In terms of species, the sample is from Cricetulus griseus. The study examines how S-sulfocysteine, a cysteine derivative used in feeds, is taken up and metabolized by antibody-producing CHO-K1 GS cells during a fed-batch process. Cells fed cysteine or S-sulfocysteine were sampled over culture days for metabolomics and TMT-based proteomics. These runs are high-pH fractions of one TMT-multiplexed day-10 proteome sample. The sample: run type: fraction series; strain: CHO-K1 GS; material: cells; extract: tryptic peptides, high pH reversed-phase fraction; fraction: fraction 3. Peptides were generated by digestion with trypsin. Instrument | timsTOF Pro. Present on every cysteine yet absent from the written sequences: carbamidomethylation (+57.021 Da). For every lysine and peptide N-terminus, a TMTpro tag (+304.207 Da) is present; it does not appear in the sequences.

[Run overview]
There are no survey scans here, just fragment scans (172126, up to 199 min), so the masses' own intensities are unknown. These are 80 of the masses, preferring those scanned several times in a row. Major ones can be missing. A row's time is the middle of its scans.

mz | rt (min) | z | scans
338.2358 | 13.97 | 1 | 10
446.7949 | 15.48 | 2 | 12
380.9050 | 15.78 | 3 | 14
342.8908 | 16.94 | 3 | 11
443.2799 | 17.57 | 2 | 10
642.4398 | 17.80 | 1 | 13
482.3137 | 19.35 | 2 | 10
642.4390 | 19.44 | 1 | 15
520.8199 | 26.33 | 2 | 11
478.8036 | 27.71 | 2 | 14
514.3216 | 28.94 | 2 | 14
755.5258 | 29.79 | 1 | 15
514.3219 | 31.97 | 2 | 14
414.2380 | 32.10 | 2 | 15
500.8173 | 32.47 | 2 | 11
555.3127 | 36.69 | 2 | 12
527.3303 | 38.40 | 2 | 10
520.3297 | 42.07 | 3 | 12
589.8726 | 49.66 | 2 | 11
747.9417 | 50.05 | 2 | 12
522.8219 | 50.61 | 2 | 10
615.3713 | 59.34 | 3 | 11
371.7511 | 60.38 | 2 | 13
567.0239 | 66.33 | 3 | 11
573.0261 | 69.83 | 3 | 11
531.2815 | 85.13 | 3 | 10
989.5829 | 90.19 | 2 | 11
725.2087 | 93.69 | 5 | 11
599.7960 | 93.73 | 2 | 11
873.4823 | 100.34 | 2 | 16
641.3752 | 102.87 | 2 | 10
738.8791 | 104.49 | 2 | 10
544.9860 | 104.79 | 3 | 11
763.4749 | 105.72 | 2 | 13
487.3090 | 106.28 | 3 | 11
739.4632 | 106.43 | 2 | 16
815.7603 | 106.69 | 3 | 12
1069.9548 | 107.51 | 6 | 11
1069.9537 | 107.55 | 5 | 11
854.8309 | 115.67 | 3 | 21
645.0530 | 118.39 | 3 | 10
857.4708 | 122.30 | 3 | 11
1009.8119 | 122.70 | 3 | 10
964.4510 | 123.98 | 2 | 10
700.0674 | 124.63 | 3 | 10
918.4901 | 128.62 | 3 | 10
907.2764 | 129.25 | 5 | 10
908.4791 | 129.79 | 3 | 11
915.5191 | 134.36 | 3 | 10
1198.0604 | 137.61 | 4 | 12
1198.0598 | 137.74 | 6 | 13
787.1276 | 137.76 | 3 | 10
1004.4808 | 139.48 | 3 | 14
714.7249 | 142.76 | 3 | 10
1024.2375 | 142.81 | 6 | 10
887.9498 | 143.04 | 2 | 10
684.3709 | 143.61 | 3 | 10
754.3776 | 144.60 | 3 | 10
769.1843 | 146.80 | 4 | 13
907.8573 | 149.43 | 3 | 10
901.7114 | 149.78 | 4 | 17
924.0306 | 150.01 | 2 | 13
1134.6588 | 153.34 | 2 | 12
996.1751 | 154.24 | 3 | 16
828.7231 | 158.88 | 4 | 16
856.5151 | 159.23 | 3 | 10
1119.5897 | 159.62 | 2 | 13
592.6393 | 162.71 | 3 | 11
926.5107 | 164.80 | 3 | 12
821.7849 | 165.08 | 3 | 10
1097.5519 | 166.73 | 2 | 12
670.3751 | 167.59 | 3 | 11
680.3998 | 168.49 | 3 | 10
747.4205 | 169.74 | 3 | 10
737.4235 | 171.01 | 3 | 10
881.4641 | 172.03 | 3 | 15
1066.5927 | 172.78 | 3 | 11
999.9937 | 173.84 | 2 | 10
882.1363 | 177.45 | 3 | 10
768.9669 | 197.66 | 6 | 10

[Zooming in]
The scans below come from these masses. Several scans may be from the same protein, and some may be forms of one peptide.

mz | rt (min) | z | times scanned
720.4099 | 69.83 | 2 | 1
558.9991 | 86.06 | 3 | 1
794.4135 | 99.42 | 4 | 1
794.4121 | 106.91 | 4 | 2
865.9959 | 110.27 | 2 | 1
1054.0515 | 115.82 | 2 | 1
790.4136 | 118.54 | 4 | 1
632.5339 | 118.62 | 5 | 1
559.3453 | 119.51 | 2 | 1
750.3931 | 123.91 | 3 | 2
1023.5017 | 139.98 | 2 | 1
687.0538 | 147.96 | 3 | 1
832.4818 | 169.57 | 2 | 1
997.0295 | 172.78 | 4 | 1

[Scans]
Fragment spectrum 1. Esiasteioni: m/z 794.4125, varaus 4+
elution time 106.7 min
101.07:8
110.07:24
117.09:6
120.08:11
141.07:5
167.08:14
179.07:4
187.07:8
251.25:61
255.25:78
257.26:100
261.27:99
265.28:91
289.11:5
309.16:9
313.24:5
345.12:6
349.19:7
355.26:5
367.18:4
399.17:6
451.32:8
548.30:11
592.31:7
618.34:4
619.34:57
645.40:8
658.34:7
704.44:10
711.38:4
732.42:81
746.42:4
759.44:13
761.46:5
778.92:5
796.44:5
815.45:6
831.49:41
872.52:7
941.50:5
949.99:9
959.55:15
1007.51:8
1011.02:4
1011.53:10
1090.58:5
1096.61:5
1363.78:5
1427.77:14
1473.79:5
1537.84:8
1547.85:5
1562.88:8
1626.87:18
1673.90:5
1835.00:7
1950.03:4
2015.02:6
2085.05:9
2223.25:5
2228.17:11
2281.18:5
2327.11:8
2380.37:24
Suggested sequence: ENALVQMADGSQAQLAM[+15.9949]SHLNGHK
How sure: 0.99
Assigned peaks: {"732.42": "b4+", "619.34": "b3+", "831.49": "b5+", "110.07": "immonium H", "1626.87": "y12+", "959.55": "b6+", "1427.77": "y10+", "759.44": "y4+", "548.30": "b2+", "949.99": "y15++", "2085.05": "y17+", "2327.11": "y19-NH3+", "101.07": "immonium Q", "1537.84": "y11-H2O+", "1007.51": "y16++", "451.32": "y1+", "645.40": "y3+", "1562.88": "y12-CH4SO+", "872.52": "y5+", "2015.02": "b17-CH4SO+", "1363.78": "y10-CH4SO+", "1090.58": "b7+", "1096.61": "y7+"}

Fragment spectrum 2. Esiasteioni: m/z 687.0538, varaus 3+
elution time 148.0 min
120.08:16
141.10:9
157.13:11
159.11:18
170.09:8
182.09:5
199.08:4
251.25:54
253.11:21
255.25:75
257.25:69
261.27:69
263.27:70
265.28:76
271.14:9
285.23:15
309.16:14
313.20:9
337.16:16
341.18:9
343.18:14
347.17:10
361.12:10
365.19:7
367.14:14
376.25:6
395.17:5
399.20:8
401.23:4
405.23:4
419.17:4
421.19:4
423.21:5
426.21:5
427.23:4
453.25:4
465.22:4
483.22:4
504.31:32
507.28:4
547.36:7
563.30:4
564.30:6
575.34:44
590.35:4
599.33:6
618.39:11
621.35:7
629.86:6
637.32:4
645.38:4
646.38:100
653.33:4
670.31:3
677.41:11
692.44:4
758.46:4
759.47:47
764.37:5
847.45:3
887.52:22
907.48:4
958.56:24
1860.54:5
Suggested sequence: AQAALQAVNSVQSGNLAL
How sure: 0.85
Assigned peaks: {"646.38": "b4+", "759.47": "b5+", "575.34": "b3+", "504.31": "b2+", "958.56": "b7+", "887.52": "b6+", "618.39": "a4+", "376.25": "b1+"}

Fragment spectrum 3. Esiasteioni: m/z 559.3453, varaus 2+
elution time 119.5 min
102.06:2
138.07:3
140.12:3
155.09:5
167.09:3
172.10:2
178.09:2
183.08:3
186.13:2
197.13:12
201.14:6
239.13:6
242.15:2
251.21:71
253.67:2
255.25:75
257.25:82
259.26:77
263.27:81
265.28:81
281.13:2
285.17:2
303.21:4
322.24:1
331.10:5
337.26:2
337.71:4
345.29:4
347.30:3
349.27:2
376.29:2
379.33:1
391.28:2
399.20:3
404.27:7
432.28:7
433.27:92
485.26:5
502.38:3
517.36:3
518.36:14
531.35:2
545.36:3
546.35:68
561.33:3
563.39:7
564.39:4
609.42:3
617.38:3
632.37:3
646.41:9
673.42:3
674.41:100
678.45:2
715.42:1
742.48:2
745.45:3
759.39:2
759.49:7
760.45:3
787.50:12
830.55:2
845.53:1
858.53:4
Suggested sequence: unknown

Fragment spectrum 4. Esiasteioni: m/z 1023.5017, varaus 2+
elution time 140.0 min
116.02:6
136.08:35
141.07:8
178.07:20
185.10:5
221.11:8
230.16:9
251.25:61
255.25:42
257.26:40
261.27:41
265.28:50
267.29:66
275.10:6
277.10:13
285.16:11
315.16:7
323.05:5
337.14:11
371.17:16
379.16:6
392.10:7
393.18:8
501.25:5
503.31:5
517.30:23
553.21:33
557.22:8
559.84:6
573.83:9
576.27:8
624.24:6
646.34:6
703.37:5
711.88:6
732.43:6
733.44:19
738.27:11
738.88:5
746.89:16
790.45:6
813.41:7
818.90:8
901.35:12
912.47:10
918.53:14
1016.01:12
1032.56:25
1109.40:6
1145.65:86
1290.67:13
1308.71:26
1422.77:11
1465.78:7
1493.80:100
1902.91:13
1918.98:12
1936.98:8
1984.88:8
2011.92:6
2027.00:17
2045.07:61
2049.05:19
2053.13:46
Suggested sequence: LSLDGQNIYNACCTL
How sure: 0.99
Assigned peaks: {"1493.80": "b11+", "1145.65": "b8+", "136.08": "immonium Y", "553.21": "y4+", "1308.71": "b9+", "1032.56": "b7+", "733.44": "b4+", "918.53": "b6+", "901.35": "y7+", "1422.77": "b10+", "393.18": "y3+", "392.10": "ACC internal", "790.45": "b5+", "624.24": "y5+"}

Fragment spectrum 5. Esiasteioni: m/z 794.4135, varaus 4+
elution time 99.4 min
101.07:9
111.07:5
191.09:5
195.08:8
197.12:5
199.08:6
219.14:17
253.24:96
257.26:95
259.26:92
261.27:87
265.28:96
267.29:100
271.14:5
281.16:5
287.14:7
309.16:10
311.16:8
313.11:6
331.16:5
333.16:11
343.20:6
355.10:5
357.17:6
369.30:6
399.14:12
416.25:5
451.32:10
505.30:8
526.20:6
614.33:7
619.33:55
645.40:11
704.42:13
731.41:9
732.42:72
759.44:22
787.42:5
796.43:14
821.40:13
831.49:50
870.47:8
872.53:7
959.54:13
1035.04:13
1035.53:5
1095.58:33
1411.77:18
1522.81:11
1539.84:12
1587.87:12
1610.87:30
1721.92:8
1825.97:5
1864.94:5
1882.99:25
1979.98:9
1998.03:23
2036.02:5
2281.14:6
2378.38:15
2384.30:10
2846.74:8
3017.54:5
Same precursor as scan 1, but 7 min earlier. A modification may sit on another residue here, which would move the fragments between the two sites. Shared peaks include that scan's b3+, b4+, b5+, b6+, y1+, y3+, y4+ and y5+.
Suggested sequence: ENALVQM[+15.9949]ADGSQAQLAMSHLNGHK
How sure: 0.99
Assigned peaks: {"732.42": "b4+", "619.33": "b3+", "831.49": "b5+", "1610.87": "y12+", "1882.99": "y15+", "1998.03": "y16+", "759.44": "y4+", "1411.77": "y10+", "1035.04": "y17++", "959.54": "b6+", "704.42": "a4+", "1539.84": "y11+", "1522.81": "y11-NH3+", "645.40": "y3+", "451.32": "y1+", "1979.98": "y16-H2O+", "101.07": "immonium Q", "505.30": "y6++", "1721.92": "y13-NH3+", "872.53": "y5+", "614.33": "y8++", "1825.97": "y14+"}

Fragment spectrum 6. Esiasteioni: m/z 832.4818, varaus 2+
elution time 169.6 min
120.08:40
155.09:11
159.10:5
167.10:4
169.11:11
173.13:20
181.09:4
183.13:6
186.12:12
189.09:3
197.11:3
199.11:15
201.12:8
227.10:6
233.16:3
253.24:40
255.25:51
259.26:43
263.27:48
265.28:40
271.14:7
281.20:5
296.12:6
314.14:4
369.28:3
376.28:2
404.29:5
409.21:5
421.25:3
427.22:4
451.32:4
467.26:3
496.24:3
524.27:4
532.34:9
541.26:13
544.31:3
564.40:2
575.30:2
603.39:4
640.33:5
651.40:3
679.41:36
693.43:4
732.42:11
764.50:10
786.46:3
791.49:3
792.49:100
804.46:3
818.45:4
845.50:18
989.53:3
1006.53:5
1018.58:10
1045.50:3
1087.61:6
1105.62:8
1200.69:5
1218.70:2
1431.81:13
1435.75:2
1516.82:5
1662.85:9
Suggested sequence: VQFLPESINVTL
How sure: 0.99
Assigned peaks: {"792.49": "b4+", "120.08": "immonium F", "679.41": "b3+", "1431.81": "b10+", "541.26": "PESIN internal", "1018.58": "b6+", "764.50": "a4+", "532.34": "b2+", "1105.62": "b7+", "1087.61": "b7-H2O+", "296.12": "PES-H2O internal", "640.33": "PESINV internal", "1200.69": "b8-H2O+", "404.29": "b1+", "427.22": "LPES internal", "314.14": "PES internal", "376.28": "a1+", "1218.70": "b8+"}

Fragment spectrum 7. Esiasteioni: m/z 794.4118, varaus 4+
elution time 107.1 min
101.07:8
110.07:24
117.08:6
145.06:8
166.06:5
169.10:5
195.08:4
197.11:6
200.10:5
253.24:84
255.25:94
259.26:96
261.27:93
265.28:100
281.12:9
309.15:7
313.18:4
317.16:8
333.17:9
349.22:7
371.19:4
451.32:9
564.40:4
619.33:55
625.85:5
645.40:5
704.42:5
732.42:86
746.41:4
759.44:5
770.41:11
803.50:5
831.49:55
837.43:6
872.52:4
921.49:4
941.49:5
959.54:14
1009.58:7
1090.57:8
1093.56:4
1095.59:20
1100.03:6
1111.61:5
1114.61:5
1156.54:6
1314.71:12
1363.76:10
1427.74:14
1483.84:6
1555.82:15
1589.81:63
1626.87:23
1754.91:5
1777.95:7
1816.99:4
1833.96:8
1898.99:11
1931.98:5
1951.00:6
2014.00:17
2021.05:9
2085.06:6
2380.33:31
The same precursor as scan 1 and at about the same time. Recurring here: scan 1's b6+, b7+, y1+, y3+, y4+, y5+, y12+ and y17+.
Suggested sequence: ENALVQMADGSQAQLAM[+15.9949]SHLNGHK
How sure: 0.95
Assigned peaks: {"732.42": "b4+", "831.49": "b5+", "619.33": "b3+", "110.07": "immonium H", "1626.87": "y12+", "2014.00": "y16+", "1555.82": "y11+", "959.54": "b6+", "1314.71": "y9+", "1898.99": "y15+", "1363.76": "y10-CH4SO+", "451.32": "y1+", "1090.57": "b7+", "1009.58": "y6+", "1777.95": "y14-CH4SO+", "2085.06": "y17+", "1100.03": "y18-NH3++", "1754.91": "y13+", "704.42": "a4+", "759.44": "y4+", "941.49": "y15-NH3++", "1931.98": "b16+", "645.40": "y3+", "872.52": "y5+", "921.49": "y14++", "313.18": "AQL internal"}

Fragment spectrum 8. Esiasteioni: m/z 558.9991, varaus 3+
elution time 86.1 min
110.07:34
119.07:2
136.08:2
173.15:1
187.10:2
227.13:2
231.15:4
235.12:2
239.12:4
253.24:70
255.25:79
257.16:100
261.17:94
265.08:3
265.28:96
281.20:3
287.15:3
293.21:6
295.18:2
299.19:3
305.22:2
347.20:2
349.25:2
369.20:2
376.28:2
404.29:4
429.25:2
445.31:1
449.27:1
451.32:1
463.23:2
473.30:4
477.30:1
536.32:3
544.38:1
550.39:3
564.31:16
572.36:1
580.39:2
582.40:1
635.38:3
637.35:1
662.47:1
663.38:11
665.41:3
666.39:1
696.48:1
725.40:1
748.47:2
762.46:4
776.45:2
Suggested sequence: VCVLHPDVK
How sure: 0.90
Assigned peaks: {"110.07": "immonium H", "564.31": "b2+", "663.38": "b3+", "404.29": "b1+", "762.46": "y4+", "550.39": "y2+", "665.41": "y3+", "635.38": "a3+", "536.32": "a2+", "376.28": "a1+", "305.22": "whole tag", "776.45": "b4+", "748.47": "a4+", "451.32": "y1+"}

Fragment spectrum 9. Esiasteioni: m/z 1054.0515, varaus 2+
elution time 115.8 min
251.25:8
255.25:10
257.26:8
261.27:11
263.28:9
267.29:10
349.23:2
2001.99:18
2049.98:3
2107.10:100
Suggested sequence: SAAAVDAGMAMAGQSPVLR
How sure: 0.60
Assigned peaks: {"2107.10": "precursor+"}

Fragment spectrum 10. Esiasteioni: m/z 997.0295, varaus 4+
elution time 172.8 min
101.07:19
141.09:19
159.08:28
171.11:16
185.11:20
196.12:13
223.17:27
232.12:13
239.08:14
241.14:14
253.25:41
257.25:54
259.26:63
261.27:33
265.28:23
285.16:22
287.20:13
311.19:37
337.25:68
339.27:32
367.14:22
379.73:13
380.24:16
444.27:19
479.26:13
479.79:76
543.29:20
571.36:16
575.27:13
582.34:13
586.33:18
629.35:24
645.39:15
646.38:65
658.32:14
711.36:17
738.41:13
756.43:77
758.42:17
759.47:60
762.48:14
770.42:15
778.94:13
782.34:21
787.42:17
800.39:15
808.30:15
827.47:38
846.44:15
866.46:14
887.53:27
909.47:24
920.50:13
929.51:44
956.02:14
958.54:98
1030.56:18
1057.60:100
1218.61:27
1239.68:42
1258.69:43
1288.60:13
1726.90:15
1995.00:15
Compared with scan 2, this peptide measures about 1925.95 Da heavier. The peaks in common include scan 2's b4+, b5+ and b6+.
Suggested sequence: AQAALQAVNSVQSGNLALAASAAAVDAGMAMAGQSPVLR
How sure: 0.60
Assigned peaks: {"756.43": "y7+", "646.38": "b4+", "759.47": "b5+", "1258.69": "b10+", "827.47": "y8+", "887.53": "b6+", "629.35": "b4-NH3+", "101.07": "immonium Q", "571.36": "y5+", "1726.90": "b15-NH3+"}

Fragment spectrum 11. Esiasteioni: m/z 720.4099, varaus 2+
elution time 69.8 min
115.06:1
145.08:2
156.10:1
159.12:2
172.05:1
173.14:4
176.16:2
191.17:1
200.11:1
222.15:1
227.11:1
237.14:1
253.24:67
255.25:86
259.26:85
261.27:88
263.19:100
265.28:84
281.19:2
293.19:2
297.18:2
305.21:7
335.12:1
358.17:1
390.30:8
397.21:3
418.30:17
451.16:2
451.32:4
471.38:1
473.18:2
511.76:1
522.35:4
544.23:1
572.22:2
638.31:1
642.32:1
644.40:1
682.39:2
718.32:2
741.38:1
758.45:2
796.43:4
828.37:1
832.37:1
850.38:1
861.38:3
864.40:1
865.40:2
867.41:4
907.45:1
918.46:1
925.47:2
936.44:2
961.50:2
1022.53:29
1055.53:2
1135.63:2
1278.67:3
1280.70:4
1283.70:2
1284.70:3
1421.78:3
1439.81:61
Suggested sequence: LPENCAK
How sure: 0.90
Assigned peaks: {"1439.81": "precursor+", "1022.53": "y6+", "418.30": "b1+", "390.30": "a1+", "305.21": "whole tag", "451.32": "y1+", "796.43": "y4+", "522.35": "y2+", "682.39": "y3+", "758.45": "b4+", "925.47": "y5+", "644.40": "b3+", "511.76": "y6++", "907.45": "y5-H2O+", "918.46": "b5+"}

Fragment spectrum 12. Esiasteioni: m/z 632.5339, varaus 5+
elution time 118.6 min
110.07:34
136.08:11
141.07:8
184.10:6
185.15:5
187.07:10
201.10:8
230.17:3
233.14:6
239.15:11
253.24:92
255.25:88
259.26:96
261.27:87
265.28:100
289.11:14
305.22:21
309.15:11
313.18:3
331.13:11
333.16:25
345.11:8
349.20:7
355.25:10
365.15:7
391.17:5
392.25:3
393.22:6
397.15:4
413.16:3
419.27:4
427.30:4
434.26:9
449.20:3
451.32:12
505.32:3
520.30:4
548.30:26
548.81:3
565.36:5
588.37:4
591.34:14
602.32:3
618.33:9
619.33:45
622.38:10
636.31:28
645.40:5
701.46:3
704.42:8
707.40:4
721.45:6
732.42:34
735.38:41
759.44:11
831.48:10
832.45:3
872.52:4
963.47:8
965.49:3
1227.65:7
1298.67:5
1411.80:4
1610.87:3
Relative to scan 7, this peptide measures about 15.98 Da lighter. Shared peaks include that scan's b3+, b4+, b5+, y1+, y3+, y4+ and y5+. Moved by the same mass: that scan's y12+ to 1610.87.
Suggested sequence: ENALVQMADGSQAQLAMSHLNGHK
How sure: 0.99
Assigned peaks: {"619.33": "b3+", "110.07": "immonium H", "732.42": "b4+", "548.30": "b2+", "591.34": "a3+", "451.32": "y1+", "759.44": "y4+", "831.48": "b5+", "434.26": "b1+", "704.42": "a4+", "1227.65": "y8+", "645.40": "y3+", "1298.67": "y9+", "872.52": "y5+", "520.30": "a2+", "588.37": "y2+", "1610.87": "y12+", "548.81": "y7++"}

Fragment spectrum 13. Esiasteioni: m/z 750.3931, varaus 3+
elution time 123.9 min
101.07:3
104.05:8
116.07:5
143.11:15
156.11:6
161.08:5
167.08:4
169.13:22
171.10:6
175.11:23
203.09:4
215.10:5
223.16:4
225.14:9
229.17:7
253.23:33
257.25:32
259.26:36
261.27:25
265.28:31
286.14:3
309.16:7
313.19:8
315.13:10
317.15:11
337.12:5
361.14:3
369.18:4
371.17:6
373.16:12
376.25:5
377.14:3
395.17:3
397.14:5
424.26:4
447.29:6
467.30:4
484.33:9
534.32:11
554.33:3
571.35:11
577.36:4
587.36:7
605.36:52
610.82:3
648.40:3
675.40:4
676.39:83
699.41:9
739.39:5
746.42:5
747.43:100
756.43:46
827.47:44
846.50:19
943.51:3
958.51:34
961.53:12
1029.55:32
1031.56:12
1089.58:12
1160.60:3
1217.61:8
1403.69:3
Suggested sequence: AASAAAVDAGMAMAGQSPVLR
How sure: 0.99
Assigned peaks: {"747.43": "b6+", "676.39": "b5+", "605.36": "b4+", "756.43": "y7+", "827.47": "y8+", "958.51": "y9+", "1029.55": "y10+", "846.50": "b7+", "1089.58": "b10+", "961.53": "b8+", "571.35": "y5+", "534.32": "b3+", "484.33": "y4+", "699.41": "y6+", "1217.61": "y12+", "313.19": "AAAV internal", "104.05": "immonium M", "447.29": "b2+", "376.25": "b1+", "215.10": "VD internal", "203.09": "MA internal", "577.36": "a4+", "467.30": "y4-NH3+", "554.33": "y5-NH3+", "101.07": "immonium Q", "943.51": "b8-H2O+", "286.14": "AVD internal", "648.40": "a5+", "1403.69": "y14+", "1160.60": "y11+"}

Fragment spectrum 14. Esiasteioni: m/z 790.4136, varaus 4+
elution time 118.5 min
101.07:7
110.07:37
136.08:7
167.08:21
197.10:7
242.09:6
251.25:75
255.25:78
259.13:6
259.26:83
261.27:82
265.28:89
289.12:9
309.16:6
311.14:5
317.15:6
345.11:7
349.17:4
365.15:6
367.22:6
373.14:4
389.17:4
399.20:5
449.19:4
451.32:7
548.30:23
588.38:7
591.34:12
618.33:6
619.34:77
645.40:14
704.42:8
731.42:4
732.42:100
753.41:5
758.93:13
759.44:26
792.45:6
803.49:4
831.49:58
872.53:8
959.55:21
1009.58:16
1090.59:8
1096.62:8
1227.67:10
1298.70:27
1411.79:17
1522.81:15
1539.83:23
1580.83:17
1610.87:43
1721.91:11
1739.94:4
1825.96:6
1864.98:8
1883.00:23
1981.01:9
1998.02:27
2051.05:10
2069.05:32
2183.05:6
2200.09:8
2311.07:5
Same neutral mass as scan 12, in a different charge state and at about the same time. Shared peaks include scan 12's y1+, y2+, y3+, y4+, y5+, y8+, y9+ and y12+.
Suggested sequence: ENALVQMADGSQAQLAMSHLNGHK
How sure: 0.99
Assigned peaks: {"732.42": "b4+", "619.34": "b3+", "831.49": "b5+", "1610.87": "y12+", "110.07": "immonium H", "2069.05": "y17+", "1998.02": "y16+", "1298.70": "y9+", "759.44": "y4+", "1539.83": "y11+", "548.30": "b2+", "1883.00": "y15+", "959.55": "b6+", "1411.79": "y10+", "1009.58": "y6+", "1522.81": "y11-NH3+", "645.40": "y3+", "591.34": "a3+", "1721.91": "y13-NH3+", "2051.05": "y17-H2O+", "1227.67": "y8+", "1096.62": "y7+", "872.53": "y5+", "2200.09": "y18+", "1090.59": "b7+", "1864.98": "y15-H2O+", "101.07": "immonium Q", "588.38": "y2+", "451.32": "y1+", "2183.05": "y18-NH3+", "1825.96": "y14+", "803.49": "a5+"}

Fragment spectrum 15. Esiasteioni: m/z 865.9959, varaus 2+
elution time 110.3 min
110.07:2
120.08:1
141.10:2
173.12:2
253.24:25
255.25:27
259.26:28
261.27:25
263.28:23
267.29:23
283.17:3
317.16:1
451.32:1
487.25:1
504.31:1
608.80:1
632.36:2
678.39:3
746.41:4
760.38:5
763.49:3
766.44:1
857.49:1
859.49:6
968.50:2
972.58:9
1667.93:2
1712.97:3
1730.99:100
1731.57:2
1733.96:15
Suggested sequence: NLFSSN[+0.9840]GGVVK
How sure: 0.45
Assigned peaks: {"1730.99": "precursor+", "763.49": "y5+", "968.50": "b6+", "766.44": "b4+", "857.49": "precursor-NH3++", "451.32": "y1+"}

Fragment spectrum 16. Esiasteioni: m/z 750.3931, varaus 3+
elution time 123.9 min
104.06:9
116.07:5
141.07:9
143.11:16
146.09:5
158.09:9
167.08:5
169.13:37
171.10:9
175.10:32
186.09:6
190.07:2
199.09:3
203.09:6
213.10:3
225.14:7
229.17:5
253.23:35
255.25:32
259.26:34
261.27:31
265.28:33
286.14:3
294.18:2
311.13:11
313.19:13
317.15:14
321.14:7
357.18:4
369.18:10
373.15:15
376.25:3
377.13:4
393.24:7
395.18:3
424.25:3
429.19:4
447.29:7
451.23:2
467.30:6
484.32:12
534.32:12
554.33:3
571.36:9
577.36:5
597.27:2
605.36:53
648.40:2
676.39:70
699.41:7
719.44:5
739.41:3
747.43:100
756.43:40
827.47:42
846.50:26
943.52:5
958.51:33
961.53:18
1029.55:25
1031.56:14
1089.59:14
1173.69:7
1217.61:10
The same precursor as scan 13 and at about the same time. Shared peaks include that scan's y4+, y5+, y6+, y7+, y8+, y9+, y10+ and y12+.
Suggested sequence: AASAAAVDAGMAMAGQSPVLR
How sure: 0.99
Assigned peaks: {"747.43": "b6+", "676.39": "b5+", "605.36": "b4+", "827.47": "y8+", "756.43": "y7+", "958.51": "y9+", "846.50": "b7+", "1029.55": "y10+", "961.53": "b8+", "1089.59": "b10+", "313.19": "AAAV internal", "534.32": "b3+", "484.32": "y4+", "1217.61": "y12+", "158.09": "y1-NH3+", "571.36": "y5+", "699.41": "y6+", "447.29": "b2+", "467.30": "y4-NH3+", "186.09": "GQ internal", "203.09": "MA internal", "719.44": "a6+", "943.52": "b8-H2O+", "577.36": "a4+", "357.18": "AAVD internal", "739.41": "y7-NH3+", "376.25": "b1+", "554.33": "y5-NH3+", "648.40": "a5+"}

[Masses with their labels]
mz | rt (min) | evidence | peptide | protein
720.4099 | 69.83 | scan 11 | LPENCAK | Nudcd1
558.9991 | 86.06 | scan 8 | VCVLHPDVK | Gtpbp6
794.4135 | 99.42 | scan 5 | ENALVQM[+15.9949]ADGSQAQLAMSHLNGHK | Polypyrimidine tract-binding protein 1 (A0A8C2LBW3)
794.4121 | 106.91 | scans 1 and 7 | ENALVQMADGSQAQLAM[+15.9949]SHLNGHK | Polypyrimidine tract-binding protein 1 (A0A8C2LBW3)
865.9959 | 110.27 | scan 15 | NLFSSN[+0.9840]GGVVK (only a guess) | Polypyrimidine tract-binding protein 1 (A0A8C2LBW3), if the peptide is right
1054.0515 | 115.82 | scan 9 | SAAAVDAGMAMAGQSPVLR (uncertain) | Polypyrimidine tract-binding protein 1 (A0A8C2LBW3), if the peptide is right
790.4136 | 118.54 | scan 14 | ENALVQMADGSQAQLAMSHLNGHK | Polypyrimidine tract-binding protein 1 (A0A8C2LBW3)
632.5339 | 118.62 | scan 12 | ENALVQMADGSQAQLAMSHLNGHK | Polypyrimidine tract-binding protein 1 (A0A8C2LBW3)
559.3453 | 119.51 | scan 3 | unassigned | -
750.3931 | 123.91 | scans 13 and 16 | AASAAAVDAGMAMAGQSPVLR | Polypyrimidine tract-binding protein 1 (A0A8C2LBW3)
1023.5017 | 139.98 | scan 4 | LSLDGQNIYNACCTL | Polypyrimidine tract-binding protein 1 (A0A8C2LBW3)
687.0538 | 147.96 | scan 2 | AQAALQAVNSVQSGNLAL | Polypyrimidine tract-binding protein 1 (A0A8C2LBW3)
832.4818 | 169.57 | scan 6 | VQFLPESINVTL | Nudcd1
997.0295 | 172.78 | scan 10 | AQAALQAVNSVQSGNLALAASAAAVDAGMAMAGQSPVLR (uncertain) | Polypyrimidine tract-binding protein 1 (A0A8C2LBW3), if the peptide is right

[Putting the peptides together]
- Scans 1, 2, 4, 5, 7, 12, 13, 14 and 16: 4 peptides of Polypyrimidine tract-binding protein 1 (LOC113838085, A0A8C2LBW3). These scans cover residues 146-184, 238-252 and 399-422 of its 555 residues. Scans 9, 10 and 15 may belong here too.
- Scans 6 and 11: 2 peptides of NudC domain-containing protein 1 (Nudcd1, A0A9J7GJA2). These scans cover residues 292-298 and 303-314 of its 582 residues.